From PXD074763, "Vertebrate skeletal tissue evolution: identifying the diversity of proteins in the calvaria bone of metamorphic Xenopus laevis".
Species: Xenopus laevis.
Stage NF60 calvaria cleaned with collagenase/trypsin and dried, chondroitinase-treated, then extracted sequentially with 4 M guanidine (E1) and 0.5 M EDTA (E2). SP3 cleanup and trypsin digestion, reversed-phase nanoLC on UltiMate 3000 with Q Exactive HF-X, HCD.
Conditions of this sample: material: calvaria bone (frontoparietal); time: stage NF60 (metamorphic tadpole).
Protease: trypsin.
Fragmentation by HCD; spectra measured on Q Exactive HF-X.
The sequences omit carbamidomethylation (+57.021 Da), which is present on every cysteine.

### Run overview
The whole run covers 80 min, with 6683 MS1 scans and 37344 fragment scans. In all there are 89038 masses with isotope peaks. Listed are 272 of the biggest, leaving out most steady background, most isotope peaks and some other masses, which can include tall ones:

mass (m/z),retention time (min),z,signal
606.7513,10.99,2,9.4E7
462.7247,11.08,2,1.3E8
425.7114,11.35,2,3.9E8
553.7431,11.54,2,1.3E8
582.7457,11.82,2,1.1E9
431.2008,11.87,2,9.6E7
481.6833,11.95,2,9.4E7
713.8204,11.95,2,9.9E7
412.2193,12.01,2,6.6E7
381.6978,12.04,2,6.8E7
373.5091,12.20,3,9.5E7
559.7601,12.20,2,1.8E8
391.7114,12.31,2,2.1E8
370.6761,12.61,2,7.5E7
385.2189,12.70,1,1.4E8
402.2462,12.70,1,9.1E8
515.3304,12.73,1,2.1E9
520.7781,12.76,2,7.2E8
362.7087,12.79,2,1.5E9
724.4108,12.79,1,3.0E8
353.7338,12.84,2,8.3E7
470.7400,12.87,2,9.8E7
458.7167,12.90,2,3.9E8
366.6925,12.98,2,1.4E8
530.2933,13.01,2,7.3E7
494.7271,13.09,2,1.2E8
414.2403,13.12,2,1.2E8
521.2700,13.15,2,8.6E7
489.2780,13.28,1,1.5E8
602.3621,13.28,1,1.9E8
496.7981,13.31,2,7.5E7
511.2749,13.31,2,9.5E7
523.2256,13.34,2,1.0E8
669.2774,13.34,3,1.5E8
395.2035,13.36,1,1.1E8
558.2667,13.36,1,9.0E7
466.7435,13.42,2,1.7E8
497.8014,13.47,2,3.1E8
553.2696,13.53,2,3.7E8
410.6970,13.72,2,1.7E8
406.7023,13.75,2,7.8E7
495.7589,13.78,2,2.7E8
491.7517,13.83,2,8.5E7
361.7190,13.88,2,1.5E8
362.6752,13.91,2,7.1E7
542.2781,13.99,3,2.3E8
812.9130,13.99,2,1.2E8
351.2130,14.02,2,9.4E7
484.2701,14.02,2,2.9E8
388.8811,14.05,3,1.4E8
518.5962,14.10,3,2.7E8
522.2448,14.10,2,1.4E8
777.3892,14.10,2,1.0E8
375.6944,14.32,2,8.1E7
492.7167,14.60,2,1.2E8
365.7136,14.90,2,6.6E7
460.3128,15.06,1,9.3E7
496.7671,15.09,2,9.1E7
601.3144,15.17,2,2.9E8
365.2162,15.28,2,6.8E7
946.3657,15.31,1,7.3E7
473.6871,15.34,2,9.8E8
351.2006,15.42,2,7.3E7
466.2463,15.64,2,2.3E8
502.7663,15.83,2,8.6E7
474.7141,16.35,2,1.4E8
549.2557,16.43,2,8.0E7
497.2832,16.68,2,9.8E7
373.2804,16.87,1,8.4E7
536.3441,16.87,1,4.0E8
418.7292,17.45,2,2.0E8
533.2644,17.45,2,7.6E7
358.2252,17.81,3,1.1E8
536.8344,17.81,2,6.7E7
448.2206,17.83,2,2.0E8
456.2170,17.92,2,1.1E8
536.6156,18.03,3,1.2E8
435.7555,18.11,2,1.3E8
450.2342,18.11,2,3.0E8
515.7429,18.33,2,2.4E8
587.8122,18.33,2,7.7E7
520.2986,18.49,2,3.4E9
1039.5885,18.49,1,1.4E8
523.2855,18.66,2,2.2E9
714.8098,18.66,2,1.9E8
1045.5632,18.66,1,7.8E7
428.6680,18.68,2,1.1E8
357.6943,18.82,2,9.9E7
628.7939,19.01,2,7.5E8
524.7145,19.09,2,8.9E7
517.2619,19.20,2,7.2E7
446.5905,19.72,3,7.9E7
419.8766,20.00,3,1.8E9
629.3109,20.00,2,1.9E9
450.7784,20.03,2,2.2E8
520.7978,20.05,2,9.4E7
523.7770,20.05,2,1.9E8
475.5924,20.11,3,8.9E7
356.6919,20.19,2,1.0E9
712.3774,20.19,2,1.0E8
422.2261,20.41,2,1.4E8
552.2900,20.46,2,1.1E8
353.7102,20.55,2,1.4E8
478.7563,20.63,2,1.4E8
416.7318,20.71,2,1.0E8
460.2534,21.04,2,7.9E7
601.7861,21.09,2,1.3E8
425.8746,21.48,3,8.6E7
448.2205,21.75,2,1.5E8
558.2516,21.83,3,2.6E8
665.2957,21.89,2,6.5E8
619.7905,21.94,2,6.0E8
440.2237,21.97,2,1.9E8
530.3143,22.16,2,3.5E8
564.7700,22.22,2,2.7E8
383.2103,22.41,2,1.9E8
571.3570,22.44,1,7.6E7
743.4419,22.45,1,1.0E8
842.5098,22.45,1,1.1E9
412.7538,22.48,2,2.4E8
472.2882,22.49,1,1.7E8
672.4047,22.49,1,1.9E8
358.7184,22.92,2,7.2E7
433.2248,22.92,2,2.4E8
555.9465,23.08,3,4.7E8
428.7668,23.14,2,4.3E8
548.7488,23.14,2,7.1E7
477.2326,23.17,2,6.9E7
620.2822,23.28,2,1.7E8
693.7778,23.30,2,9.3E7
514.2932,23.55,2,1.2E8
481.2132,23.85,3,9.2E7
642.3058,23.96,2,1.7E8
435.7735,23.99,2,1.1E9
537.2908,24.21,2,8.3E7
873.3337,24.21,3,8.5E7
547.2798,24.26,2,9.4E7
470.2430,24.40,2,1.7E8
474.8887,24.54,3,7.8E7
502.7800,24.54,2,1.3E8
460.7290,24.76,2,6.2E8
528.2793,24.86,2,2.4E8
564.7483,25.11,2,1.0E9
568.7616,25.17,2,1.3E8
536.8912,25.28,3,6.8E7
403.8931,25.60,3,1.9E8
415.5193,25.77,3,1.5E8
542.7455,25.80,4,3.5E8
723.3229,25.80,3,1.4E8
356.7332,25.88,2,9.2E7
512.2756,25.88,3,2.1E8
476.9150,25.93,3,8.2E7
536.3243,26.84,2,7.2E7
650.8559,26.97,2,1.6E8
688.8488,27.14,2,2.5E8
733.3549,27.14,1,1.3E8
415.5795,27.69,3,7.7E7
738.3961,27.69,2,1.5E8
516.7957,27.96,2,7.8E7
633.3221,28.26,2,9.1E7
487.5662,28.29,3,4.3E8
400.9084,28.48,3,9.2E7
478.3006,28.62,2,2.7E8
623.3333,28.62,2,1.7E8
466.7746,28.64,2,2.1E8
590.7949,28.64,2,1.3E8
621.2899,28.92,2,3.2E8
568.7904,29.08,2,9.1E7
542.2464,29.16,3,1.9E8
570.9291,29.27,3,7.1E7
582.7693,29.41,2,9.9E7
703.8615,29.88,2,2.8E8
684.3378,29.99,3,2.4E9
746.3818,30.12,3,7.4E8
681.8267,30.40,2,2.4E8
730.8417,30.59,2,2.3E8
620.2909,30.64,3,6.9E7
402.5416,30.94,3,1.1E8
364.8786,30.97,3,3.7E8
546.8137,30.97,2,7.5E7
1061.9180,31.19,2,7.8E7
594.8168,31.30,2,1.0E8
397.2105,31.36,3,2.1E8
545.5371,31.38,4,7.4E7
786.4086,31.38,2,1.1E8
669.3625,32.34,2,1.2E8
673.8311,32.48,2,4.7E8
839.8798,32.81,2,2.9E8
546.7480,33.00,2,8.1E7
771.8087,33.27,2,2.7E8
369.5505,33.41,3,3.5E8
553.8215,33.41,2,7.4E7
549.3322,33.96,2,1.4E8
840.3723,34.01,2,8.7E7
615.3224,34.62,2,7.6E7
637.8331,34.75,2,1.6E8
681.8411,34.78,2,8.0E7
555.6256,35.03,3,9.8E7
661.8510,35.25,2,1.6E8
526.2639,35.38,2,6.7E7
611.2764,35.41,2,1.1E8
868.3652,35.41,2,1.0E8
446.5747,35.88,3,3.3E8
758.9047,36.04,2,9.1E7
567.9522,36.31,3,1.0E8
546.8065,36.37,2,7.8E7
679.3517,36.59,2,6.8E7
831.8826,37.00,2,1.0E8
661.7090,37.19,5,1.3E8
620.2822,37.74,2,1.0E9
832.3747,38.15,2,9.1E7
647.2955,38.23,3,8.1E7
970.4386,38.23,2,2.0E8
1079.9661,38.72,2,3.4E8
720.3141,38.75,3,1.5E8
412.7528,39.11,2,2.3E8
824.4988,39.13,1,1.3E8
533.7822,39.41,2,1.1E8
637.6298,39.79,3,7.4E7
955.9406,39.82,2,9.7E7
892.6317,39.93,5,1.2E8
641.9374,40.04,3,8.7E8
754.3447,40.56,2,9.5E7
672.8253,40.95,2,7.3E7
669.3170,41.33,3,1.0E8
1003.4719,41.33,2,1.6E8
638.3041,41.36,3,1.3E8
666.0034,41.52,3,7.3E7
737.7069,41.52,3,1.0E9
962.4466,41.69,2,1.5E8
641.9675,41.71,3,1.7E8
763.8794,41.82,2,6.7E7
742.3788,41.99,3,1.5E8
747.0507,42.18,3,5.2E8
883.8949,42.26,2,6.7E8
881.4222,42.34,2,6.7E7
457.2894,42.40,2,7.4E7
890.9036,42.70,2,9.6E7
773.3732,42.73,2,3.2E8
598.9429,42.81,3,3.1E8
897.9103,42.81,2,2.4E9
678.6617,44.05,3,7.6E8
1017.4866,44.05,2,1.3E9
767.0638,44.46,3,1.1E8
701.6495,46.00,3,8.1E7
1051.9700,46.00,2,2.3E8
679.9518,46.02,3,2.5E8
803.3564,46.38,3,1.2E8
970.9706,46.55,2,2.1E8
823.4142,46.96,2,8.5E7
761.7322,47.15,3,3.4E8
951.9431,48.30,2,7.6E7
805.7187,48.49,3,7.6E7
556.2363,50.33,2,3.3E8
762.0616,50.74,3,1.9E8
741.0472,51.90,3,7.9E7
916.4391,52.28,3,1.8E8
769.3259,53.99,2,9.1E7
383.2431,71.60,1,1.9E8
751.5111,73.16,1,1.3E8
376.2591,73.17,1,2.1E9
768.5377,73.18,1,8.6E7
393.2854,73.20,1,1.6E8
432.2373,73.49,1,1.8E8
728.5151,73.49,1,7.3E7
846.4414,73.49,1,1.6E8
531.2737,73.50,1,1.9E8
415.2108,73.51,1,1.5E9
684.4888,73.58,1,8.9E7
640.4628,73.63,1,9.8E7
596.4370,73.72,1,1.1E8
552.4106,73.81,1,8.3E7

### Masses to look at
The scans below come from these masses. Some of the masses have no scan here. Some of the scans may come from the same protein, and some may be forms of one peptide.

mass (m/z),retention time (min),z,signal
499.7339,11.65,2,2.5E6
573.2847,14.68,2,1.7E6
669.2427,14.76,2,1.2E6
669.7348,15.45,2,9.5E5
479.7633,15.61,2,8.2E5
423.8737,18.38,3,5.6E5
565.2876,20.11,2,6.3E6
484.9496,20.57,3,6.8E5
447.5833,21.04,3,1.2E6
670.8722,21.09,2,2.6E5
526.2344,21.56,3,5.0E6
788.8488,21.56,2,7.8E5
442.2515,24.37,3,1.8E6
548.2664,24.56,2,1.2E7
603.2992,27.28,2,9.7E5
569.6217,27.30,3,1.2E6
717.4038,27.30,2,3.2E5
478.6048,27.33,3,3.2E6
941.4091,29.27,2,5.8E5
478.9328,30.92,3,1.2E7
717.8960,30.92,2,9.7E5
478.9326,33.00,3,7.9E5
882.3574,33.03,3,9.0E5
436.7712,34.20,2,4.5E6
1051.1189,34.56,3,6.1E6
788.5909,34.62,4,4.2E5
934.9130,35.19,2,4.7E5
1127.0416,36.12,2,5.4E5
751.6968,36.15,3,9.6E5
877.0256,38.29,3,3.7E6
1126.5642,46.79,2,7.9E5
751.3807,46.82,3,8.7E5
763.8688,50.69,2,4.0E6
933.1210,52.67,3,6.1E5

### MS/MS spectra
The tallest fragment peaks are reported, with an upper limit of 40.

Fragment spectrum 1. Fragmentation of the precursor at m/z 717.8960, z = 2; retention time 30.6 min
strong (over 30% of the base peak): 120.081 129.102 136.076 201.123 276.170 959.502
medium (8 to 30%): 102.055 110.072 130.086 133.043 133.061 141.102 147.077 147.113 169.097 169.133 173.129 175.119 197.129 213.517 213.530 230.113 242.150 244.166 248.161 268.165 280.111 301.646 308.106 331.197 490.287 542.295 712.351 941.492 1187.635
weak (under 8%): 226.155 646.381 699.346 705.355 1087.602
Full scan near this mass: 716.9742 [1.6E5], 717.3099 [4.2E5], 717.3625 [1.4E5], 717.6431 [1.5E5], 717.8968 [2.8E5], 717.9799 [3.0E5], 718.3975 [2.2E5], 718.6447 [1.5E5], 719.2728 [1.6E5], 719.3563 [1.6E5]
Ions assigned:
147.113  y1 +K
248.161  y2 +T
490.287  y4 +LE
646.381  y6 +GV
959.502  y9 +PTN[Deamidated]
1087.602  y10 +K
201.123  b2 +SL
1187.635  b11
129.102  y1-H2O
130.086  y1-NH3
941.492  y9-H2O
173.129  a2
102.055  imm E
120.081  imm F
Proposed peptides:
1. SLFKPTN[Deamidated]GVLETK, very likely
Protein: Vitamin K-dependent protein S (pros1.L, A0A8J0UCB6)

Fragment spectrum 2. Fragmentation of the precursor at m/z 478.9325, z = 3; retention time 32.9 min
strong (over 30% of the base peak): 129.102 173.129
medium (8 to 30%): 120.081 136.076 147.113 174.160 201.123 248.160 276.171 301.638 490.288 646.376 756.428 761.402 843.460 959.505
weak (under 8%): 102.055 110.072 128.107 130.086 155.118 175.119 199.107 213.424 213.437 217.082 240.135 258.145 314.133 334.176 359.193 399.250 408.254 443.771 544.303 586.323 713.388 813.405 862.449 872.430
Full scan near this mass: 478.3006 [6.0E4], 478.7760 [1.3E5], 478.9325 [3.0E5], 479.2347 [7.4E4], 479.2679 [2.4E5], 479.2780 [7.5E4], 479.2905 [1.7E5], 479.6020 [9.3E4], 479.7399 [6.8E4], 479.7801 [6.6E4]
Same neutral mass as scan 1, in a different charge state, but 2 min later. Recurring here: scan 1's b2, y1, y2, y4, y6 and y9.
Ions assigned:
147.113  y1 +K
248.160  y2 +T
490.288  y4 +LE
646.376  y6 +GV
761.402  y7 +N[Deamidated]
862.449  y8 +T
959.505  y9 +P
544.303  y10++ +K
201.123  b2 +SL
129.102  y1-H2O
130.086  y1-NH3
359.193  y3-H2O
173.129  a2
199.107  internal PT
217.082  internal TN[Deamidated]
276.171  internal FK
314.133  internal PTN[Deamidated]
102.055  imm E
120.081  imm F
Proposed peptides:
1. SLFKPTN[Deamidated]GVLETK, near certain
Protein: Vitamin K-dependent protein S (pros1.L, A0A8J0UCB6)

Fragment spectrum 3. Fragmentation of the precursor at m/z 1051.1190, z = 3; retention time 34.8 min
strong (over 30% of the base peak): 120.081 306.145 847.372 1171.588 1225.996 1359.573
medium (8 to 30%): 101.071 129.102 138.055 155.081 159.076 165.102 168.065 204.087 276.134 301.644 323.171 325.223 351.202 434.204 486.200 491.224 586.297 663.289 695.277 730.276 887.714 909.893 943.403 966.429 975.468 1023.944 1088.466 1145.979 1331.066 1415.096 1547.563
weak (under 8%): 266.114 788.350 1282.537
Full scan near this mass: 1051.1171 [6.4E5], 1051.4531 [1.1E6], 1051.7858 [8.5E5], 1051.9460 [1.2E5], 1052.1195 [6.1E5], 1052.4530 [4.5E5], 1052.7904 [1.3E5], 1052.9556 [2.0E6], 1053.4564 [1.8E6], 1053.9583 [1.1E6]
Ions assigned:
663.289  y6
847.372  y8 +PS
975.468  y9 +K
1171.588  y11 +PV
586.297  y11++
788.350  y14++ +CED
909.893  y16++ +NE
966.429  y17++ +I
1023.944  y18++ +D
1088.466  y19++ +E
1145.979  y20++ +D
1225.996  y21++ +C
1282.537  y22++ +L
1331.066  y23++ +P
1359.573  y24++ +G
159.076  b2 +TG
306.145  b3 +F
434.204  b4 +Q
491.224  b5 +G
129.102  y1-H2O
1415.096  y25-NH3++
155.081  internal GP
276.134  internal FQ
325.223  internal PVK
486.200  internal PLCD
730.276  internal PLCDED
101.071  imm Q
120.081  imm F
Proposed peptides:
1. TGFQGPLCDEDINECEDPVKPSGGCNQK, near certain
Protein: Vitamin K-dependent protein S (pros1.L, A0A8J0UCB6)

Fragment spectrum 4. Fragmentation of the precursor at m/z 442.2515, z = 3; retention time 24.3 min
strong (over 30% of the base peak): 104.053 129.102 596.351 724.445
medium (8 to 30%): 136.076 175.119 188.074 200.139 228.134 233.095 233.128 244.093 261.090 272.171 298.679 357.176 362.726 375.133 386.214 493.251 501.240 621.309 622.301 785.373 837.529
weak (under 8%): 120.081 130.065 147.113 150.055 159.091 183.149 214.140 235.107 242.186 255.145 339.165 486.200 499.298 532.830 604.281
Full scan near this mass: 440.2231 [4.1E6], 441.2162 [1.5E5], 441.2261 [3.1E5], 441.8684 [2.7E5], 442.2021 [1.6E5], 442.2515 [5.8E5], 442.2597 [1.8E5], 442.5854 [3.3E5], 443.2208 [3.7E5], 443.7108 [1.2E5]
Ions assigned:
175.119  y1 +R
272.171  y2 +P
386.214  y3 +N
499.298  y4 +I
596.351  y5 +P
298.679  y5++
724.445  y6 +K
362.726  y6++
837.529  y7 +I
532.830  y9++ +NI
261.090  b2 +ME
375.133  b3 +N
255.145  y2-NH3
233.095  a2
200.139  internal NI-CO
228.134  internal NI
242.186  internal IK
244.093  internal EN
339.165  internal ENI-H2O
357.176  internal ENI
104.053  imm M
Proposed peptides:
1. MENIIKPINPR, near certain
Protein: Vitamin K-dependent protein S (pros1.L, A0A8J0UCB6)

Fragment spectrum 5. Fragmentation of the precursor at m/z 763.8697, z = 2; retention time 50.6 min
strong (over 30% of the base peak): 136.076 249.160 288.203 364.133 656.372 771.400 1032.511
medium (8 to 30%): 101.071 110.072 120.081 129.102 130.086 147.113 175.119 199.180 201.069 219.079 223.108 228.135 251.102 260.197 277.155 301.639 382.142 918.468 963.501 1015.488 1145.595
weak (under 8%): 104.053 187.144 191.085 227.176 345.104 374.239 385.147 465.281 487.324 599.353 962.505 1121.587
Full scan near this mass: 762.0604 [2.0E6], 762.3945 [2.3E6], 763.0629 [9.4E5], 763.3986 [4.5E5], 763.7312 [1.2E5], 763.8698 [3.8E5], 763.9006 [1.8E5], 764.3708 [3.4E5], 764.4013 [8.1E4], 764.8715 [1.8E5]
Ions assigned:
175.119  y1 +R
288.203  y2 +L
599.353  y5 +PVD
656.372  y6 +G
771.400  y7 +D
918.468  y8 +F
1032.511  y9 +N
1145.595  y10 +L
219.079  b2 +MS
382.142  b3 +Y
1015.488  y9-NH3
201.069  b2-H2O
364.133  b3-H2O
191.085  a2
223.108  internal SY-CO
228.135  internal LN
249.160  internal YL-CO
251.102  internal SY
277.155  internal YL
104.053  imm M
120.081  imm F
136.076  imm Y
Proposed peptides:
1. MSYLNFDGPVDLR, near certain
Protein: Vitamin K-dependent protein S (pros1.L, A0A8J0UCB6)

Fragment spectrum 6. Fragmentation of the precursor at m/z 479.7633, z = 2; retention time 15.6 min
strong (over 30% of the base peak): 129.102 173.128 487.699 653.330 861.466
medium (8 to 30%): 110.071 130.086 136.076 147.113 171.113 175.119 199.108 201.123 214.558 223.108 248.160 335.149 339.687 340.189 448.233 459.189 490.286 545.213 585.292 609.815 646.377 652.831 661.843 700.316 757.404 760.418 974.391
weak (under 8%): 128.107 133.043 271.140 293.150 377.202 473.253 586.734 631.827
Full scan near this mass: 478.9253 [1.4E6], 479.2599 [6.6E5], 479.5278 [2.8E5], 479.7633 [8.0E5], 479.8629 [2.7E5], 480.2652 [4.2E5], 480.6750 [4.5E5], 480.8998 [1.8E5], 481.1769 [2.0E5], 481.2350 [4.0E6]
Compared with scan 2, the neutral mass is about 476.26 Da lighter. Recurring here: scan 2's y1, y2, y4 and y6.
Ions assigned:
147.113  y1 +K
248.160  y2 +T
377.202  y3 +E
490.286  y4 +L
646.377  y6 +GV
760.418  y7 +N
861.466  y8 +T
199.108  b2 +PT
129.102  y1-H2O
130.086  y1-NH3
171.113  a2
271.140  internal NGV
Proposed peptides:
1. PTNGVLETK, near certain
Protein: Vitamin K-dependent protein S (pros1.L, A0A8J0UCB6)

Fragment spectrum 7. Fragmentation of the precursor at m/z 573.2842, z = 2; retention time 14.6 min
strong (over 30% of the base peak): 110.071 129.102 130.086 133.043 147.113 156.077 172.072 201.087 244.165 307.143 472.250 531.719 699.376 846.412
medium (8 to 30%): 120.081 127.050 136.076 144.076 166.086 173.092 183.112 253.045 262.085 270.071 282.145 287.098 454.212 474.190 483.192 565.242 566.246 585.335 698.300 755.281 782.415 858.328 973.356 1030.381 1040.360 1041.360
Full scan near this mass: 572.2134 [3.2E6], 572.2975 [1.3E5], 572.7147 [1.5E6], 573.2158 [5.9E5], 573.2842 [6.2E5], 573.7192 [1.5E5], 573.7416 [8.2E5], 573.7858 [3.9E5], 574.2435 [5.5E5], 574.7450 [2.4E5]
Ions assigned:
147.113  y1 +K
244.165  y2 +P
472.250  y4 +NN
585.335  y5 +I
699.376  y6 +N
846.412  y7 +M[Oxidation]
201.087  b2 +EA
129.102  y1-H2O
130.086  y1-NH3
782.415  y7-CH4SO
282.145  b3-H2O
173.092  a2
Proposed peptides:
1. EAVM[Oxidation]NINNPK, near certain
Protein: Vitamin K-dependent protein S (pros1.L, A0A8J0UCB6)

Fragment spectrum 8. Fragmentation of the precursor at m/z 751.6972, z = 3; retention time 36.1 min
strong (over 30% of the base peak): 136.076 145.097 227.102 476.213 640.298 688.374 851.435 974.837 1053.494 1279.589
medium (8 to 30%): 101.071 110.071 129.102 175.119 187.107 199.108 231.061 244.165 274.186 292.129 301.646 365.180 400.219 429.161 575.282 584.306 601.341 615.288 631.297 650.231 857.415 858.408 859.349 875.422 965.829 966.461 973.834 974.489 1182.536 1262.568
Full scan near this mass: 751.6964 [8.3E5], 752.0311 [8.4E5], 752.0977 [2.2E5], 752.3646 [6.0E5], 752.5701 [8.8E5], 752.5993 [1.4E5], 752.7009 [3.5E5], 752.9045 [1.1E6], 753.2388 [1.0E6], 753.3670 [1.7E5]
Ions assigned:
175.119  y1 +R
274.186  y2 +V
601.341  y5 +NNV
688.374  y6 +S
851.435  y7 +Y
966.461  y8 +D
1053.494  y9 +S
1182.536  y10 +E
1279.589  y11 +P
640.298  y11++
187.107  b2 +VS
400.219  b4 +VN
584.306  b6 +PS
875.422  b8 +YQ
974.489  b9 +V
1262.568  y11-NH3
631.297  y11-H2O++
857.415  b8-H2O
199.108  internal PE-CO
227.102  internal PE
292.129  internal YQ
429.161  internal PESD
476.213  internal PSYQ
575.282  internal PSYQV
101.071  imm Q
136.076  imm Y
Proposed peptides:
1. VSVNPSYQVPESDYSNNVVR, near certain
Protein: Lysyl oxidase homolog (XELAEV_18007970mg, A0A974E257)

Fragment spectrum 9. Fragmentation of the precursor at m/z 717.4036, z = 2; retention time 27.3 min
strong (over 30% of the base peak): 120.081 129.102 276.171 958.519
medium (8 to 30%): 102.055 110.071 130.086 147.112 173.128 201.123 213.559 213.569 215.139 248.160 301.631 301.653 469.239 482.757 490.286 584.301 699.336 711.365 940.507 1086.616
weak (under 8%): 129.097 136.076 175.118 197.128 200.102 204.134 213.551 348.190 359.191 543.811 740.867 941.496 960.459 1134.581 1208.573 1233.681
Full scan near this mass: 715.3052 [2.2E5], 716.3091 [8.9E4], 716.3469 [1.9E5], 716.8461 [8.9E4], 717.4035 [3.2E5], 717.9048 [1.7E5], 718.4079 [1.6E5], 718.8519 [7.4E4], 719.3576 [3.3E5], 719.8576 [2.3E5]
Relative to scan 2, this peptide measures about 0.98 Da lighter. The peaks in common include that scan's b2, y1, y2 and y4. Shifted by that mass, divided by the ion's charge: scan 2's y9 to 958.519, y10++ to 543.811.
Ions assigned:
147.112  y1 +K
248.160  y2 +T
490.286  y4 +LE
958.519  y9
1086.616  y10 +K
543.811  y10++
1233.681  y11 +F
201.123  b2 +SL
348.190  b3 +F
129.102  y1-H2O
130.086  y1-NH3
359.191  y3-H2O
940.507  y9-H2O
941.496  y9-NH3
173.128  a2
276.171  internal FK
469.239  internal PTNGV
102.055  imm E
120.081  imm F
Proposed peptides:
1. SLFKPTNGVLETK, near certain
Protein: Vitamin K-dependent protein S (pros1.L, A0A8J0UCB6)

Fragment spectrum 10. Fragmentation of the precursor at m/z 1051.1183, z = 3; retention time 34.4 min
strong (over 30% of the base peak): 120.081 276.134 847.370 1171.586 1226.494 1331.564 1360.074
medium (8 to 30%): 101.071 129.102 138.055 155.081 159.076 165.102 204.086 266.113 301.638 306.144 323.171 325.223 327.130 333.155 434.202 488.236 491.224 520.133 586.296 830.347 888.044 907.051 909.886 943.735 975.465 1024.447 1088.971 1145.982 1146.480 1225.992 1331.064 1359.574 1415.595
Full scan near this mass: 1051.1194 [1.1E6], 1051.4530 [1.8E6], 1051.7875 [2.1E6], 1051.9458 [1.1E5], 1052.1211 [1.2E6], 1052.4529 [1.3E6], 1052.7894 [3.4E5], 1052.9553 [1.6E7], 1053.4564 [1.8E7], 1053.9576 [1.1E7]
Same precursor as scan 3 and at about the same time. Recurring here: that scan's y9, y11, y11++, y16++, y20++, y21++, y23++ and y24++.
Ions assigned:
847.370  y8
975.465  y9 +K
488.236  y9++
1171.586  y11 +PV
586.296  y11++
909.886  y16++
1145.982  y20++
1225.992  y21++ +C
1331.064  y23++ +PL
1359.574  y24++ +G
159.076  b2 +TG
306.144  b3 +F
434.202  b4 +Q
491.224  b5 +G
129.102  y1-H2O
830.347  y8-NH3
155.081  internal GP
276.134  internal FQ
325.223  internal PVK
333.155  internal GFQ
520.133  internal CDED
101.071  imm Q
120.081  imm F
1146.480  y20++ 13C
1226.494  y21++ 13C
1331.564  y23++ 13C
Proposed peptides:
1. TGFQGPLCDEDINECEDPVKPSGGCNQK, very likely
Protein: Vitamin K-dependent protein S (pros1.L, A0A8J0UCB6)

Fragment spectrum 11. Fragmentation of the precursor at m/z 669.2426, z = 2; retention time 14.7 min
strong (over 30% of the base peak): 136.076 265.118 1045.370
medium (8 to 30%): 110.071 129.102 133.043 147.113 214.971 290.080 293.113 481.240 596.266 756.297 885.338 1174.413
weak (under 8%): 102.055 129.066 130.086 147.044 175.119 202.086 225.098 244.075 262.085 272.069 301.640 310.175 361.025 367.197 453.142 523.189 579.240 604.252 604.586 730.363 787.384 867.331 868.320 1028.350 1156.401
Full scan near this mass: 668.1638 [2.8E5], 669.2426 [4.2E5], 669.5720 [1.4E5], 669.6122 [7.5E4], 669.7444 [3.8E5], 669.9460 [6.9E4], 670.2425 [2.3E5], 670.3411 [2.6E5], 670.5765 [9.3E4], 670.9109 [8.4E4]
Ions assigned:
147.113  y1 +K
310.175  y2 +Y
367.197  y3 +G
481.240  y4 +N
596.266  y5 +D
756.297  y6 +C
885.338  y7 +E
1045.370  y8 +C
523.189  y8++
1174.413  y9 +E
293.113  b2 +YE
453.142  b3 +C
129.102  y1-H2O
130.086  y1-NH3
579.240  y5-NH3
867.331  y7-H2O
868.320  y7-NH3
1028.350  y8-NH3
1156.401  y9-H2O
265.118  a2
262.085  internal EC-CO
272.069  internal EC-H2O
290.080  internal EC
102.055  imm E
133.043  imm C(cam)
136.076  imm Y
Proposed peptides:
1. YECECDNGYK, near certain
Protein: Vitamin K-dependent protein S (pros1.L, A0A8J0UCB6)

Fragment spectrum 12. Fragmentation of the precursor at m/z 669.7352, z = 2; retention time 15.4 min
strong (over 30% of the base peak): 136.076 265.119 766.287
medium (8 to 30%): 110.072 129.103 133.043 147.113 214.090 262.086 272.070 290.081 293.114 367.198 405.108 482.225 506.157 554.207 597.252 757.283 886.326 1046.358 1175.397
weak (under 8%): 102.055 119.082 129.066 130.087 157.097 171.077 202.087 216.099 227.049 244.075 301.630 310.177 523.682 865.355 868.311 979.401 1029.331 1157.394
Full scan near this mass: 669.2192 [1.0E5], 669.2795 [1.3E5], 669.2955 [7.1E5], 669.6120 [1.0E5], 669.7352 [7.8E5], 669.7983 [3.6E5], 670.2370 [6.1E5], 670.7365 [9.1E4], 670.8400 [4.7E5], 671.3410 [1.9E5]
Compared with scan 11, the neutral mass is about 0.99 Da heavier. Shared peaks include scan 11's b2, y1, y2 and y3. Shifted by that mass: scan 11's y4 to 482.225, y5 to 597.252, y6 to 757.283, y7 to 886.326, y8 to 1046.358.
Ions assigned:
147.113  y1 +K
310.177  y2 +Y
367.198  y3 +G
482.225  y4 +N[Deamidated]
597.252  y5 +D
757.283  y6 +C
886.326  y7 +E
1046.358  y8 +C
523.682  y8++
1175.397  y9 +E
293.114  b2 +YE
129.103  y1-H2O
130.087  y1-NH3
868.311  y7-H2O
1029.331  y8-NH3
1157.394  y9-H2O
265.119  a2
262.086  internal EC-CO
272.070  internal EC-H2O
290.081  internal EC
405.108  internal ECD
102.055  imm E
133.043  imm C(cam)
136.076  imm Y
Proposed peptides:
1. YECECDN[Deamidated]GYK, near certain
Protein: Vitamin K-dependent protein S (pros1.L, A0A8J0UCB6)

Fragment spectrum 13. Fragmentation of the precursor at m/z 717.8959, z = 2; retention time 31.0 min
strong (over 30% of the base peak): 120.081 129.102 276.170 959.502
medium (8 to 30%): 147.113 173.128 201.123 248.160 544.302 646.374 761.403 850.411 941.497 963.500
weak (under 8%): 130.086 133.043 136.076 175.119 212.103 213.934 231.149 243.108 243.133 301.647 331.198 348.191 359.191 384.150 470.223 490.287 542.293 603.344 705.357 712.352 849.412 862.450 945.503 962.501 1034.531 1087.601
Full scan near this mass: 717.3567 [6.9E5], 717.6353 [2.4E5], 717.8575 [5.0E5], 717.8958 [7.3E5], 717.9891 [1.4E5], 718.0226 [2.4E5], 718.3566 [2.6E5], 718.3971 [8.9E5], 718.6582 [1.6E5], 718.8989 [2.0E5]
Same precursor as scan 1 and at about the same time. The peaks in common include scan 1's b2, y1, y2, y4, y6, y9 and y10.
Ions assigned:
147.113  y1 +K
248.160  y2 +T
490.287  y4 +LE
646.374  y6 +GV
761.403  y7 +N[Deamidated]
862.450  y8 +T
959.502  y9 +P
1087.601  y10 +K
544.302  y10++
201.123  b2 +SL
348.191  b3 +F
945.503  b9
129.102  y1-H2O
130.086  y1-NH3
359.191  y3-H2O
941.497  y9-H2O
173.128  a2
243.133  internal LE
276.170  internal FK
470.223  internal PTN[Deamidated]GV
120.081  imm F
Proposed peptides:
1. SLFKPTN[Deamidated]GVLETK, near certain
Protein: Vitamin K-dependent protein S (pros1.L, A0A8J0UCB6)

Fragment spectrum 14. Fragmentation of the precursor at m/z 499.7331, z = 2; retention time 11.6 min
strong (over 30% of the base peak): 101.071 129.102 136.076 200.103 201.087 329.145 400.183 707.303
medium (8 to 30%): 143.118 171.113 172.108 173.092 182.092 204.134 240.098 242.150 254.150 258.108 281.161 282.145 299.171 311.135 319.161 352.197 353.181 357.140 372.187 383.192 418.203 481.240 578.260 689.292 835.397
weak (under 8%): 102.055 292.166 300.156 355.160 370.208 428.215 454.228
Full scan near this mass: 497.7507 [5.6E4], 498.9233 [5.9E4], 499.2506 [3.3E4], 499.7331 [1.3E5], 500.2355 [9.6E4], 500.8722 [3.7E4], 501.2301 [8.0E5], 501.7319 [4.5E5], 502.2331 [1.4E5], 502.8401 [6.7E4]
Ions assigned:
204.134  y2 +GK
319.161  y3 +D
578.260  y5 +CV
707.303  y6 +E
835.397  y7 +K
418.203  y7++
292.166  b2 +YK
129.102  y1-H2O
689.292  y6-H2O
102.055  imm E
136.076  imm Y
Proposed peptides:
1. YKECVDGK, near certain
Protein: Vitamin K-dependent protein S (pros1.L, A0A8J0UCB6)

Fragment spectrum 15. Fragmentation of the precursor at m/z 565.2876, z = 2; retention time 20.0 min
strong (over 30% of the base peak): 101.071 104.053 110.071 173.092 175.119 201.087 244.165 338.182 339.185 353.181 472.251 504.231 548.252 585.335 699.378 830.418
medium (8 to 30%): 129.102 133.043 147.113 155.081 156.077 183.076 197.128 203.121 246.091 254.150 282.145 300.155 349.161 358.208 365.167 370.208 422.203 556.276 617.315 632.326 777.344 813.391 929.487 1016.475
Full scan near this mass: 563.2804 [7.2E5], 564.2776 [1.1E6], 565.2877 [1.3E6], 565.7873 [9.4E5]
Against scan 7, this peptide measures about 15.99 Da lighter. The peaks in common include scan 7's b2, y1, y2, y4, y5 and y6. Moved by the same mass: scan 7's y7 to 830.418.
Ions assigned:
147.113  y1 +K
244.165  y2 +P
358.208  y3 +N
472.251  y4 +N
585.335  y5 +I
699.378  y6 +N
830.418  y7 +M
929.487  y8 +V
201.087  b2 +EA
300.155  b3 +V
129.102  y1-H2O
813.391  y7-NH3
183.076  b2-H2O
282.145  b3-H2O
173.092  a2
556.276  precursor-H2O++
246.091  internal MN
104.053  imm M
Proposed peptides:
1. EAVMNINNPK, near certain
Protein: Vitamin K-dependent protein S (pros1.L, A0A8J0UCB6)

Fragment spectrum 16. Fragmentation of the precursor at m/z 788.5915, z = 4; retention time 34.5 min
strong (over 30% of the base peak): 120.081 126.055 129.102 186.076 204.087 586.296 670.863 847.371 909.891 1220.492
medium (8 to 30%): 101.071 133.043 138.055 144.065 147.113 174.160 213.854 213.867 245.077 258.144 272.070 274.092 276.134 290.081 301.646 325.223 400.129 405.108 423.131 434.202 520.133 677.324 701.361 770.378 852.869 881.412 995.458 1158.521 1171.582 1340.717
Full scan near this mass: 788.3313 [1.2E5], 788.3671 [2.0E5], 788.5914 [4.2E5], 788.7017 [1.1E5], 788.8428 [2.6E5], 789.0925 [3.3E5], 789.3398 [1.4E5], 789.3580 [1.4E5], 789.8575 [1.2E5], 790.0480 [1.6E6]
The same neutral mass as scan 3, at another charge and at about the same time. The peaks in common include scan 3's b4, y8, y11, y11++ and y16++.
Ions assigned:
147.113  y1 +K
847.371  y8
1171.582  y11 +PVK
586.296  y11++
852.869  y15++
909.891  y16++ +N
434.202  b4
701.361  b7 +GPL
1220.492  b11
129.102  y1-H2O
258.144  y2-NH3
325.223  internal PVK
405.108  internal CDE
520.133  internal CDED
101.071  imm Q
120.081  imm F
133.043  imm C(cam)
Proposed peptides:
1. TGFQGPLCDEDINECEDPVKPSGGCNQK, very likely
Protein: Vitamin K-dependent protein S (pros1.L, A0A8J0UCB6)

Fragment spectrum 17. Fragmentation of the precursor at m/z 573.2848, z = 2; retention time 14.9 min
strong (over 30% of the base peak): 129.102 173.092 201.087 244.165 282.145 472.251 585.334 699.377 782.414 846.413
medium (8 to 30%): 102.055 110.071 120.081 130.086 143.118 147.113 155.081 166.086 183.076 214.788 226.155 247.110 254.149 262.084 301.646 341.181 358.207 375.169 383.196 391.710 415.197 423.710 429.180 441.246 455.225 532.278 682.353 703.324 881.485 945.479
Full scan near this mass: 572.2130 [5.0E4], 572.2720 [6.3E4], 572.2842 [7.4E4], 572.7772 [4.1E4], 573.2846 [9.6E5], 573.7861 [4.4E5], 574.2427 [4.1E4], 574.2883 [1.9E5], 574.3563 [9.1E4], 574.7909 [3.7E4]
Same precursor as scan 7 and at about the same time. The peaks in common include scan 7's b2, y1, y2, y4, y5, y6 and y7.
Ions assigned:
147.113  y1 +K
244.165  y2 +P
358.207  y3 +N
472.251  y4 +N
585.334  y5 +I
699.377  y6 +N
846.413  y7 +M[Oxidation]
423.710  y7++
945.479  y8 +V
201.087  b2 +EA
129.102  y1-H2O
130.086  y1-NH3
226.155  y2-H2O
341.181  y3-NH3
455.225  y4-NH3
682.353  y6-NH3
782.414  y7-CH4SO
391.710  y7-CH4SO++
415.197  y7-NH3++
881.485  y8-CH4SO
183.076  b2-H2O
282.145  b3-H2O
429.180  b4-H2O
102.055  a1
173.092  a2
247.110  internal VM[Oxidation]
262.084  internal M[Oxidation]N
375.169  internal M[Oxidation]NI
Proposed peptides:
1. EAVM[Oxidation]NINNPK, near certain
Protein: Vitamin K-dependent protein S (pros1.L, A0A8J0UCB6)

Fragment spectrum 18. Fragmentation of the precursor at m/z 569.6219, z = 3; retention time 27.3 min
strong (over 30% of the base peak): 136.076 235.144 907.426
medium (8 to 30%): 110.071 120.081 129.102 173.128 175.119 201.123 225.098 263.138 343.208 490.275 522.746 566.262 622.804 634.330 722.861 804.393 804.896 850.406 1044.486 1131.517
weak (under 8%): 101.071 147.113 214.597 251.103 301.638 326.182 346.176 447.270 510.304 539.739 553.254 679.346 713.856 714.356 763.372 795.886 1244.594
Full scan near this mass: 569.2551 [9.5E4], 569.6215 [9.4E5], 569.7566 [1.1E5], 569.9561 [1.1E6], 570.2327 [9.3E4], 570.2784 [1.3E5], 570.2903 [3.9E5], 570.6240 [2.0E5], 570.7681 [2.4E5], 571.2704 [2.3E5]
Ions assigned:
175.119  y1 +R
343.208  y3 +PA
634.330  y5 +YQ
763.372  y6 +E
850.406  y7 +S
907.426  y8 +G
1044.486  y9 +H
522.746  y9++
1131.517  y10 +S
566.262  y10++
1244.594  y11 +L
622.804  y11++
679.346  y12++ +L
722.861  y13++ +S
804.393  y14++ +Y
263.138  b2 +VY
326.182  y3-NH3
713.856  y13-H2O++
714.356  y13-NH3++
795.886  y14-NH3++
235.144  a2
173.128  internal SL-CO
201.123  internal SL
225.098  internal SH
251.103  internal YS
101.071  imm Q
110.071  imm H
136.076  imm Y
804.896  y14++ 13C
Proposed peptides:
1. VYSLLSHGSEYQPAR, near certain
Protein: Lysyl oxidase homolog (XELAEV_18007970mg, A0A974E257)

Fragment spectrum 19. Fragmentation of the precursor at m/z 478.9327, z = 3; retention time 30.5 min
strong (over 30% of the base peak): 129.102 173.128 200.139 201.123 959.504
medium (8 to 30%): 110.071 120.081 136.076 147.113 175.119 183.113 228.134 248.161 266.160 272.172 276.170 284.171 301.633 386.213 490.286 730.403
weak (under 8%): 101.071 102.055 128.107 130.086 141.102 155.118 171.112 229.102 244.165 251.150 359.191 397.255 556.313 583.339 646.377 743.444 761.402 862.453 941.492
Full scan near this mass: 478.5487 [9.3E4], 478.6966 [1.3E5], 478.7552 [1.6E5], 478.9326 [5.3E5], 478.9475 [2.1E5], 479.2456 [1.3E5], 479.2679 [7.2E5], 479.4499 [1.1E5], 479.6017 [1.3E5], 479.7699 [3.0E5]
The same precursor as scan 2, but 2 min earlier. Recurring here: scan 2's b2, y1, y2, y4, y6, y7, y8 and y9.
Ions assigned:
147.113  y1 +K
248.161  y2 +T
490.286  y4 +LE
646.377  y6 +GV
761.402  y7 +N[Deamidated]
862.453  y8 +T
959.504  y9 +P
201.123  b2 +SL
129.102  y1-H2O
130.086  y1-NH3
359.191  y3-H2O
941.492  y9-H2O
183.113  b2-H2O
556.313  b5-NH3
173.128  a2
276.170  internal FK
102.055  imm E
120.081  imm F
Proposed peptides:
1. SLFKPTN[Deamidated]GVLETK, near certain
Protein: Vitamin K-dependent protein S (pros1.L, A0A8J0UCB6)

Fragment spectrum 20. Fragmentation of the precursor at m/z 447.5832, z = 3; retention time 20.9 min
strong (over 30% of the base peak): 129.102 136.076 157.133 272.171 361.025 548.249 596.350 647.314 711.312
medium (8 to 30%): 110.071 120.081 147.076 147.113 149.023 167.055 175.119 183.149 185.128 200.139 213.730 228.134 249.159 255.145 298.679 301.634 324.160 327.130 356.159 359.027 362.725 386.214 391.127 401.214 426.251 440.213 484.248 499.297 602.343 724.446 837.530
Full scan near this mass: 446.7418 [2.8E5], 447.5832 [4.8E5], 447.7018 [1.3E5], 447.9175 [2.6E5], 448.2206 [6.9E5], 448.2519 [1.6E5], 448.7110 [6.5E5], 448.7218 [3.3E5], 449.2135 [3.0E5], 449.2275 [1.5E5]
Against scan 4, this peptide measures about 16.00 Da heavier. Recurring here: scan 4's y2, y3, y4, y5, y5++, y6, y6++ and y7. Shifted by that mass: scan 4's b3 to 391.127.
Ions assigned:
175.119  y1 +R
272.171  y2 +P
386.214  y3 +N
499.297  y4 +I
596.350  y5 +P
298.679  y5++
724.446  y6 +K
362.725  y6++
837.530  y7 +I
391.127  b3 +M[Oxidation]EN
255.145  y2-NH3
327.130  b3-CH4SO
440.213  b4-CH4SO
426.251  precursor-CH4SO+++
Proposed peptides:
1. M[Oxidation]ENIIKPINPR, near certain
Protein: Vitamin K-dependent protein S (pros1.L, A0A8J0UCB6)

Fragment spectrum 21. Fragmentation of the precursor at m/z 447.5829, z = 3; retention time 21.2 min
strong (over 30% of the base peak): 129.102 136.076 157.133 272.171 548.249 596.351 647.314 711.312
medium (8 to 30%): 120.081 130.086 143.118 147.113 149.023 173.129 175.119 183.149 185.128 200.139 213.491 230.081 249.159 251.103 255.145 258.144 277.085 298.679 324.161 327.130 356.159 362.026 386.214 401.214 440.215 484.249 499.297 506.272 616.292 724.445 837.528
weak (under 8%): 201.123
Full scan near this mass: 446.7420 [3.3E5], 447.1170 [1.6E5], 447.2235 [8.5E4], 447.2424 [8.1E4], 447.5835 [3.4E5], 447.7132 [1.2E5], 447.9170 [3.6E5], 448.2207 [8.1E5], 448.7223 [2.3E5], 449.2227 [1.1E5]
Same precursor as scan 20 and at about the same time. Shared peaks include scan 20's y1, y2, y3, y4, y5, y5++, y6 and y7.
Ions assigned:
175.119  y1 +R
272.171  y2 +P
386.214  y3 +N
499.297  y4 +I
596.351  y5 +P
298.679  y5++
724.445  y6 +K
837.528  y7 +I
277.085  b2 +M[Oxidation]E
255.145  y2-NH3
327.130  b3-CH4SO
440.215  b4-CH4SO
Proposed peptides:
1. M[Oxidation]ENIIKPINPR, near certain
Protein: Vitamin K-dependent protein S (pros1.L, A0A8J0UCB6)

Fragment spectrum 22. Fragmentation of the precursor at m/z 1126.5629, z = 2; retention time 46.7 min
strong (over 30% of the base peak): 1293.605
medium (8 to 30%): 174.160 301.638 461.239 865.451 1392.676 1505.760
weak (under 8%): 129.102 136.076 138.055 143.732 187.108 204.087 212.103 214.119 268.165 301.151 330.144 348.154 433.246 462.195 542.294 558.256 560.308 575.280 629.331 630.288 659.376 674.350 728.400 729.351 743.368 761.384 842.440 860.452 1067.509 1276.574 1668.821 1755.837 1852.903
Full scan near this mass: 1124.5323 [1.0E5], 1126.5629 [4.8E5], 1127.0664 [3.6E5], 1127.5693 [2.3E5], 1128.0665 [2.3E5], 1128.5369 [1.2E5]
Ions assigned:
865.451  y7
1067.509  y9 +SD
1293.605  y11 +PE
1392.676  y12 +V
1505.760  y13 +L
1668.821  y14 +Y
1755.837  y15 +S
1852.903  y16 +P
187.108  b2 +VS
860.452  b8
1276.574  y11-NH3
268.165  b3-H2O
729.351  b7-H2O
842.440  b8-H2O
212.103  internal NP
214.119  internal VN
301.151  internal SVN
330.144  internal PSY-H2O
348.154  internal PSY
461.239  internal PSYL
462.195  internal NPSY
560.308  internal PSYLV
136.076  imm Y
Proposed peptides:
1. VSVNPSYLVPESDYSNNIVR, very likely
Protein: a variant or close relative of Lysyl oxidase homolog (XELAEV_18007970mg, A0A974E257)

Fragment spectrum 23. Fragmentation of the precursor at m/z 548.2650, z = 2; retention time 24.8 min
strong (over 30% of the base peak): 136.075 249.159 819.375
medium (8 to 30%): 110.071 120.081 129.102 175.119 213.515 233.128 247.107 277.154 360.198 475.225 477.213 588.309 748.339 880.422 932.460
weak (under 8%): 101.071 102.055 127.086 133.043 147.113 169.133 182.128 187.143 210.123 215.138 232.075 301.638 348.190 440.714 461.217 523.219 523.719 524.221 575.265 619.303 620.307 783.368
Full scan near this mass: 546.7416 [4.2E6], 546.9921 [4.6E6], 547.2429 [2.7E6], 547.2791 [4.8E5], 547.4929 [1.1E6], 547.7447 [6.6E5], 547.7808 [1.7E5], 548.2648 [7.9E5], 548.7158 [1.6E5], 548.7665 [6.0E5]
Ions assigned:
175.119  y1 +R
360.198  y3 +AN
475.225  y4 +D
588.309  y5 +L
748.339  y6 +C
819.375  y7 +A
932.460  y8 +L
277.154  b2 +YL
348.190  b3 +A
249.159  a2
232.075  internal AC
133.043  imm C(cam)
136.075  imm Y
Proposed peptides:
1. YLACLDANR, near certain
Protein: Vitamin K-dependent protein S (pros1.L, A0A8J0UCB6)

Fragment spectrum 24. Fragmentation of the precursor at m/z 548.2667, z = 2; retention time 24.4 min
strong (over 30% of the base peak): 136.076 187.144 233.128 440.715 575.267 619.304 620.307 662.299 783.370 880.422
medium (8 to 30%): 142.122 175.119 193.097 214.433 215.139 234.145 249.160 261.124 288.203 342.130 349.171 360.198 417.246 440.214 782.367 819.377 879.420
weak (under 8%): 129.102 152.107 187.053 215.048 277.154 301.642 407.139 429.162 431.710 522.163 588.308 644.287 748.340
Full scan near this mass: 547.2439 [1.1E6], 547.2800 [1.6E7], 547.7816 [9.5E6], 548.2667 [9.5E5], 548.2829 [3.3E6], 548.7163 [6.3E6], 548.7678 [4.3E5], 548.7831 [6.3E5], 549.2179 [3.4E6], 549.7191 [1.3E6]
Same precursor as scan 23 and at about the same time. Shared peaks include scan 23's b2, y1, y3, y5, y6 and y7.
Ions assigned:
175.119  y1 +R
360.198  y3 +AN
588.308  y5 +LD
748.340  y6 +C
819.377  y7 +A
277.154  b2 +YL
249.160  a2
136.076  imm Y
Proposed peptides:
1. YLACLDANR, near certain
Protein: Vitamin K-dependent protein S (pros1.L, A0A8J0UCB6)
Likely co-fragmented peptide: LTPYSDEIR (2+, m/z 547.28): b2 215.139, y2 288.203, y3 417.246, y5 619.304, y6 782.367, y7 879.420

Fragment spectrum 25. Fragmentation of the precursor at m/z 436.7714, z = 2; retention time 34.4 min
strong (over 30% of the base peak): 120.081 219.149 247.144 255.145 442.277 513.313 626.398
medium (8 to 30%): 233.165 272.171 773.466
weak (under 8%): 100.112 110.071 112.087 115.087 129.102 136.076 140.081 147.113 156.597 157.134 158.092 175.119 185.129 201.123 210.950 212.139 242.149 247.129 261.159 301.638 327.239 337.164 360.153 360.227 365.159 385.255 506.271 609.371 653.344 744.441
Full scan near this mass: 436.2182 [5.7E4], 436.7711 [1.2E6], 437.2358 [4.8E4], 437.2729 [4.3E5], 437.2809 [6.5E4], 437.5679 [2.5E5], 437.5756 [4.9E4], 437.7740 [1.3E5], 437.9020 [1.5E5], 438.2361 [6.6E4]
Ions assigned:
175.119  y1 +R
272.171  y2 +P
385.255  y3 +L
442.277  y4 +G
513.313  y5 +A
626.398  y6 +I
773.466  y7 +F
247.144  b2 +VF
360.227  b3 +I
158.092  y1-NH3
255.145  y2-NH3
609.371  y6-NH3
219.149  a2
157.134  internal IA-CO
185.129  internal IA
233.165  internal FI-CO
242.149  internal IAG
261.159  internal FI
112.087  imm R-NH3
120.081  imm F
Proposed peptides:
1. VFIAGLPR, near certain
Protein: Vitamin K-dependent protein S (pros1.L, A0A8J0UCB6)

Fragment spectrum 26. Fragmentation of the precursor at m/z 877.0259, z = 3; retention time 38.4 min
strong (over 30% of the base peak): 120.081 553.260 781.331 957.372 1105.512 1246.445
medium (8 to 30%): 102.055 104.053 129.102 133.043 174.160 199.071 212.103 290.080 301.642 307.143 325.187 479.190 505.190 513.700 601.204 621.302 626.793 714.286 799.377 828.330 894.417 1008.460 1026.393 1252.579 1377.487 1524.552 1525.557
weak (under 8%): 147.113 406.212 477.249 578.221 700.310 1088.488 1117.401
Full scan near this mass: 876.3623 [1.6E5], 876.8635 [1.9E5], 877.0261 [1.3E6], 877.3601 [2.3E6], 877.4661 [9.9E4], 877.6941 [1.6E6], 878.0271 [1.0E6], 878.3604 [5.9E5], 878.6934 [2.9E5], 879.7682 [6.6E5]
Ions assigned:
147.113  y1 +K
307.143  y2 +C
406.212  y3 +V
477.249  y4 +A
621.302  y6 +GS
781.331  y7 +C
894.417  y8 +I
1008.460  y9 +N
1105.512  y10 +P
553.260  y10++
1252.579  y11 +F
626.793  y11++
601.204  b5
714.286  b6 +I
828.330  b7 +N
957.372  b8 +E
479.190  b8++
1117.401  b9 +C
1246.445  b10 +E
1377.487  b11 +M
1524.552  b12 +F
129.102  y1-H2O
1088.488  y10-NH3
212.103  internal PN
290.080  internal EC
325.187  internal PNI
102.055  imm E
104.053  imm M
120.081  imm F
133.043  imm C(cam)
1525.557  b12 13C
Proposed peptides:
1. HTCSDINECEMFPNICGSAVCK, near certain
Protein: Vitamin K-dependent protein S (pros1.L, A0A8J0UCB6)

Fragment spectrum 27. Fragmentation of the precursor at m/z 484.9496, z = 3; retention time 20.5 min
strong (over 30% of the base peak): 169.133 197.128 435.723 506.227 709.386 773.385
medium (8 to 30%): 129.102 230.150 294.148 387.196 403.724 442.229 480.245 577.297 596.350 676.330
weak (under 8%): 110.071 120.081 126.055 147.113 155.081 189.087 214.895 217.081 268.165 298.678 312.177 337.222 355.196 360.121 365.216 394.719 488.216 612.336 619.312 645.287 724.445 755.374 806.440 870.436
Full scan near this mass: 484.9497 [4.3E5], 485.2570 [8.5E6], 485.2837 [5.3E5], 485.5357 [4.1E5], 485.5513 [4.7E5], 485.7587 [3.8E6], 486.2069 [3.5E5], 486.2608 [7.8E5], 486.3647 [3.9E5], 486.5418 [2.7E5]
Relative to scan 4, the neutral mass is about 128.09 Da heavier. The peaks in common include scan 4's y5, y5++ and y6.
Ions assigned:
596.350  y5
298.678  y5++
724.445  y6 +K
Proposed peptides:
1. KMENIIKPINPR, toss-up
Protein: Vitamin K-dependent protein S (pros1.L, A0A8J0UCB6), if the peptide is right
Likely co-fragmented peptide: VPPGLPDM[Oxidation]K (2+, m/z 485.26): y1 147.113, b2 197.128, y2 294.148, y4 506.227, y5 619.312, y6 676.330, y7 773.385, y8 870.436

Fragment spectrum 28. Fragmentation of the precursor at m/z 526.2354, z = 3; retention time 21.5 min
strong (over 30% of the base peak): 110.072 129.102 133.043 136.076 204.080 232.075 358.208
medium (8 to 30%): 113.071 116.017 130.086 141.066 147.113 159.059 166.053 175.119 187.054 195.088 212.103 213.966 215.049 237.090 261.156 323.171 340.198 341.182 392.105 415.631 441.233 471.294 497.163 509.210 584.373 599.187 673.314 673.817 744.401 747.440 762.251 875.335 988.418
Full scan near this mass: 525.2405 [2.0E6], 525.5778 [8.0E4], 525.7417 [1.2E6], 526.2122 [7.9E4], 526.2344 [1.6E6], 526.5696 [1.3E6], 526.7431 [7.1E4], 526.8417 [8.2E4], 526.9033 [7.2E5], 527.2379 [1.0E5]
Ions assigned:
147.113  y1 +K
261.156  y2 +N
358.208  y3 +P
471.294  y4 +L
584.373  y5 +L
747.440  y6 +Y
673.314  y11++
232.075  b2 +CA
392.105  b3 +C
415.631  b7++
497.163  b8++ +Y
129.102  y1-H2O
130.086  y1-NH3
340.198  y3-H2O
341.182  y3-NH3
133.043  a1
204.080  a2
195.088  internal GH
212.103  internal PN
110.072  imm H
136.076  imm Y
673.817  y11++ 13C
Proposed peptides:
1. CACEDGHYLLPNK, near certain
Protein: Vitamin K-dependent protein S (pros1.L, A0A8J0UCB6)

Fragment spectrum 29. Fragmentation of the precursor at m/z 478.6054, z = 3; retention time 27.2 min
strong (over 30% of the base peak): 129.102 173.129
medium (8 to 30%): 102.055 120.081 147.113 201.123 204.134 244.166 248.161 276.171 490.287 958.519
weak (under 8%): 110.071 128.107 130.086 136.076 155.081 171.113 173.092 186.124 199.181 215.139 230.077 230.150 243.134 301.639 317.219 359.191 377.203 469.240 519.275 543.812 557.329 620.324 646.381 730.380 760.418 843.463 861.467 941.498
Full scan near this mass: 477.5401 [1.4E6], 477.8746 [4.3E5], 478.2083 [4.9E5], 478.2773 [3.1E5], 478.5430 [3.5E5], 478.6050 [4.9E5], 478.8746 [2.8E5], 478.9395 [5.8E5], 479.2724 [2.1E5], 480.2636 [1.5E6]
The same neutral mass as scan 9, in a different charge state and at about the same time. Shared peaks include scan 9's b2, y1, y2, y4, y9 and y10++.
Ions assigned:
147.113  y1 +K
248.161  y2 +T
377.203  y3 +E
490.287  y4 +L
646.381  y6 +GV
760.418  y7 +N
861.467  y8 +T
958.519  y9 +P
543.812  y10++ +K
201.123  b2 +SL
129.102  y1-H2O
130.086  y1-NH3
230.150  y2-H2O
359.191  y3-H2O
843.463  y8-H2O
941.498  y9-NH3
173.129  a2
215.139  internal LE-CO
243.134  internal LE
276.171  internal FK
469.240  internal PTNGV
102.055  imm E
120.081  imm F
Proposed peptides:
1. SLFKPTNGVLETK, near certain
Protein: Vitamin K-dependent protein S (pros1.L, A0A8J0UCB6)

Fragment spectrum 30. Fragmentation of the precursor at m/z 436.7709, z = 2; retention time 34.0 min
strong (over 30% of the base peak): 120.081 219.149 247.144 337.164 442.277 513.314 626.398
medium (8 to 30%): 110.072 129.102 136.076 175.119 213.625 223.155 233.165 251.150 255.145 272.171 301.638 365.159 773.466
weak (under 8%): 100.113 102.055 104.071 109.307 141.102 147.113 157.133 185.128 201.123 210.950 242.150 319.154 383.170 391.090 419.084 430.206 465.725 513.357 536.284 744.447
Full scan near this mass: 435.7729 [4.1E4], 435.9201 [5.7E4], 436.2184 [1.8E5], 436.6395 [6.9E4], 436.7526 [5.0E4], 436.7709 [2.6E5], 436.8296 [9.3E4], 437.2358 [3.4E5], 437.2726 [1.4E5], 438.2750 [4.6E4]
Same precursor as scan 25 and at about the same time. Recurring here: scan 25's b2, y1, y2, y4, y5, y6 and y7.
Ions assigned:
175.119  y1 +R
272.171  y2 +P
442.277  y4 +GL
513.314  y5 +A
626.398  y6 +I
773.466  y7 +F
247.144  b2 +VF
255.145  y2-NH3
219.149  a2
157.133  internal IA-CO
185.128  internal IA
242.150  internal IAG
120.081  imm F
Proposed peptides:
1. VFIAGLPR, near certain
Protein: Vitamin K-dependent protein S (pros1.L, A0A8J0UCB6)

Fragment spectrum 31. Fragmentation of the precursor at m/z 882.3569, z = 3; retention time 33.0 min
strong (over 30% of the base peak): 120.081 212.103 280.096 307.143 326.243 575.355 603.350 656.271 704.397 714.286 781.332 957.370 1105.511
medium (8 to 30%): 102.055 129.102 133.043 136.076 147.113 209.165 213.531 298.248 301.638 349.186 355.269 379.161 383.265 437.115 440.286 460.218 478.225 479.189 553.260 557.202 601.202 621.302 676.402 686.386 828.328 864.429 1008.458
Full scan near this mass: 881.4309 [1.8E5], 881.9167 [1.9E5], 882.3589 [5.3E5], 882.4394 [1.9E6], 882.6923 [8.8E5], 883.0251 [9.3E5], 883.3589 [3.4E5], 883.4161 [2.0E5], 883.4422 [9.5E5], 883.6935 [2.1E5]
Against scan 26, the neutral mass is about 15.99 Da heavier. The peaks in common include that scan's b8++, y1, y2, y6, y7, y9, y10 and y10++.
Ions assigned:
147.113  y1 +K
307.143  y2 +C
621.302  y6
781.332  y7 +C
1008.458  y9 +NI
1105.511  y10 +P
553.260  y10++
601.202  b5
714.286  b6 +I
828.328  b7 +N
957.370  b8 +E
479.189  b8++
129.102  y1-H2O
460.218  y4-NH3
437.115  internal CEM[Oxidation]
102.055  imm E
120.081  imm F
133.043  imm C(cam)
Proposed peptides:
1. HTCSDINECEM[Oxidation]FPNICGSAVCK, very likely
Protein: Vitamin K-dependent protein S (pros1.L, A0A8J0UCB6)

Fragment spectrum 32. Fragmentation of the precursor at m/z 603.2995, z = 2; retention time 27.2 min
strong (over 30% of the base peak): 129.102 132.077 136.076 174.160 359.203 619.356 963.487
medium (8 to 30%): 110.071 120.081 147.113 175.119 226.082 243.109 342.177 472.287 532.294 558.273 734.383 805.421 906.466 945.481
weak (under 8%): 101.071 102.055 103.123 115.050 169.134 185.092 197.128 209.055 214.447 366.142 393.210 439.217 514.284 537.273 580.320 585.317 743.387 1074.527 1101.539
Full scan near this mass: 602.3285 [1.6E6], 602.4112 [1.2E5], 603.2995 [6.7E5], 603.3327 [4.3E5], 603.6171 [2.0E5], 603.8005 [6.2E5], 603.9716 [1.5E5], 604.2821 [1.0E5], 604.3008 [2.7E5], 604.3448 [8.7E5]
Ions assigned:
175.119  y1 +R
359.203  y3 +PS
472.287  y4 +L
619.356  y5 +F
734.383  y6 +D
805.421  y7 +A
906.466  y8 +T
963.487  y9 +G
243.109  b2 +NQ
342.177  y3-NH3
945.481  y9-H2O
1074.527  y10-NH3
537.273  y10-H2O++
226.082  b2-NH3
185.092  internal PS
101.071  imm Q
120.081  imm F
Proposed peptides:
1. NQGTADFLPSR, near certain
Protein: Lysyl oxidase homolog (XELAEV_18007970mg, A0A974E257)

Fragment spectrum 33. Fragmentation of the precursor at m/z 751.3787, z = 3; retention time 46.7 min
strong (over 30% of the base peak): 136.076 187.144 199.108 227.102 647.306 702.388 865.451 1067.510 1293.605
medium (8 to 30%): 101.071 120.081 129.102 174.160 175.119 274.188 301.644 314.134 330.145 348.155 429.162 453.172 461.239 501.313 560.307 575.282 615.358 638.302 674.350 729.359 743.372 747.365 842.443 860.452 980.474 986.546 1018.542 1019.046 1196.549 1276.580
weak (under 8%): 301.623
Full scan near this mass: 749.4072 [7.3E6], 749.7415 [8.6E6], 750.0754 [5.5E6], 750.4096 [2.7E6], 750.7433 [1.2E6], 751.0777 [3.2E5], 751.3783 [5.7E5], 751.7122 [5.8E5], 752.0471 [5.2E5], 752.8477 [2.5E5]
Same neutral mass as scan 22, in a different charge state and at about the same time. Shared peaks include scan 22's b8, y7, y9 and y11.
Ions assigned:
175.119  y1 +R
274.188  y2 +V
501.313  y4 +NI
615.358  y5 +N
702.388  y6 +S
865.451  y7 +Y
980.474  y8 +D
1067.510  y9 +S
1196.549  y10 +E
1293.605  y11 +P
647.306  y11++
747.365  b7
860.452  b8 +L
1276.580  y11-NH3
638.302  y11-H2O++
729.359  b7-H2O
842.443  b8-H2O
199.108  internal PE-CO
227.102  internal PE
314.134  internal PES
330.145  internal PSY-H2O
348.155  internal PSY
429.162  internal PESD
461.239  internal PSYL
560.307  internal PSYLV
136.076  imm Y
Proposed peptides:
1. VSVNPSYLVPESDYSNNIVR, near certain
Protein: a variant or close relative of Lysyl oxidase homolog (XELAEV_18007970mg, A0A974E257)

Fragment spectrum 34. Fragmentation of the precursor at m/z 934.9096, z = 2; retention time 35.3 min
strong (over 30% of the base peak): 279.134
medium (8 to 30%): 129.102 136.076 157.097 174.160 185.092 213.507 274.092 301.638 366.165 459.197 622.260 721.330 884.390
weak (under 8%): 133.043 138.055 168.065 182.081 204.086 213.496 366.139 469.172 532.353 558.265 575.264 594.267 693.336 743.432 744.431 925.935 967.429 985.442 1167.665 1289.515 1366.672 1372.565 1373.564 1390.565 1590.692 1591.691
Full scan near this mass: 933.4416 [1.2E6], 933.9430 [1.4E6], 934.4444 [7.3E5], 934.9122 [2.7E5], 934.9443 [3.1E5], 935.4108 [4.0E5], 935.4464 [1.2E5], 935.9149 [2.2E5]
Ions assigned:
182.081  y1 +Y
279.134  y2 +P
366.165  y3 +S
459.197  b4
622.260  b5 +Y
721.330  b6 +V
884.390  b7 +Y
985.442  b8 +T
1289.515  b11 +SGC
1390.565  b12 +T
1590.692  b14 +IS
967.429  b8-H2O
1372.565  b12-H2O
594.267  a5
693.336  a6
157.097  internal SP-CO
185.092  internal SP
133.043  imm C(cam)
136.076  imm Y
1373.564  b12-H2O 13C
1591.691  b14 13C
Proposed peptides:
1. YTGHYVYTSGCTISPY, near certain
Protein: Lysyl oxidase homolog (XELAEV_18007970mg, A0A974E257)

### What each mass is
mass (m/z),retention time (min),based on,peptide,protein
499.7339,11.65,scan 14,YKECVDGK,pros1.L
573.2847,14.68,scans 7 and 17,EAVM[Oxidation]NINNPK,pros1.L
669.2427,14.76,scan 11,YECECDNGYK,pros1.L
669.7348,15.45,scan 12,YECECDN[Deamidated]GYK,pros1.L
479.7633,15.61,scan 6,PTNGVLETK,pros1.L
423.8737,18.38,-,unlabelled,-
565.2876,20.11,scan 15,EAVMNINNPK,pros1.L
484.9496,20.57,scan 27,KMENIIKPINPR (uncertain),"pros1.L, if the peptide is right"
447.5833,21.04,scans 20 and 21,M[Oxidation]ENIIKPINPR,pros1.L
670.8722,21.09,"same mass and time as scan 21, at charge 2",M[Oxidation]ENIIKPINPR,pros1.L
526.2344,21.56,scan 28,CACEDGHYLLPNK,pros1.L
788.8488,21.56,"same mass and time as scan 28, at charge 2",CACEDGHYLLPNK,pros1.L
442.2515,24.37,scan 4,MENIIKPINPR,pros1.L
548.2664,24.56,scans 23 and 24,YLACLDANR,pros1.L
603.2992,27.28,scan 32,NQGTADFLPSR,Lysyl oxidase homolog (A0A974E257)
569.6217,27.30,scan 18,VYSLLSHGSEYQPAR,Lysyl oxidase homolog (A0A974E257)
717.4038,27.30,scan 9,SLFKPTNGVLETK,pros1.L
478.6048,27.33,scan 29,SLFKPTNGVLETK,pros1.L
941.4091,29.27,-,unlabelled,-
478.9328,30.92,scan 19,SLFKPTN[Deamidated]GVLETK,pros1.L
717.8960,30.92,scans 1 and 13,SLFKPTN[Deamidated]GVLETK,pros1.L
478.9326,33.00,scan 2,SLFKPTN[Deamidated]GVLETK,pros1.L
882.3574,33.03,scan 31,HTCSDINECEM[Oxidation]FPNICGSAVCK,pros1.L
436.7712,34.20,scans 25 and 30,VFIAGLPR,pros1.L
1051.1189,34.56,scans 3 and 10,TGFQGPLCDEDINECEDPVKPSGGCNQK,pros1.L
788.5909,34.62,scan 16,TGFQGPLCDEDINECEDPVKPSGGCNQK,pros1.L
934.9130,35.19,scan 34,YTGHYVYTSGCTISPY,Lysyl oxidase homolog (A0A974E257)
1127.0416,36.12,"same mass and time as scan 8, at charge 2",VSVNPSYQVPESDYSNNVVR,Lysyl oxidase homolog (A0A974E257)
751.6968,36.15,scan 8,VSVNPSYQVPESDYSNNVVR,Lysyl oxidase homolog (A0A974E257)
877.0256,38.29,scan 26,HTCSDINECEMFPNICGSAVCK,pros1.L
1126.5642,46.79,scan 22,VSVNPSYLVPESDYSNNIVR,a variant or close relative of Lysyl oxidase homolog (A0A974E257)
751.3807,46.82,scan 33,VSVNPSYLVPESDYSNNIVR,a variant or close relative of Lysyl oxidase homolog (A0A974E257)
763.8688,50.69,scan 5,MSYLNFDGPVDLR,pros1.L
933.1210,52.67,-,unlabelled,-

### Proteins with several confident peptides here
- Scans 1, 2, 3, 4, 5, 6, 7, 9, 10, 11, 12, 13, 14, 15, 16, 17, 19, 20, 21, 23, 24, 25, 26, 28, 29, 30 and 31: 12 peptides of Vitamin K-dependent protein S (pros1.L, A0A8J0UCB6). These scans cover residues 134-142, 145-157, 177-184, 193-220, 230-264, 270-279, 449-479 and 481-491 of its 717 residues. Scan 27 may belong here too.
- Scans 8, 18, 22, 32, 33 and 34: 5 peptides of Lysyl oxidase homolog (XELAEV_18007970mg, A0A974E257) or of its close relatives.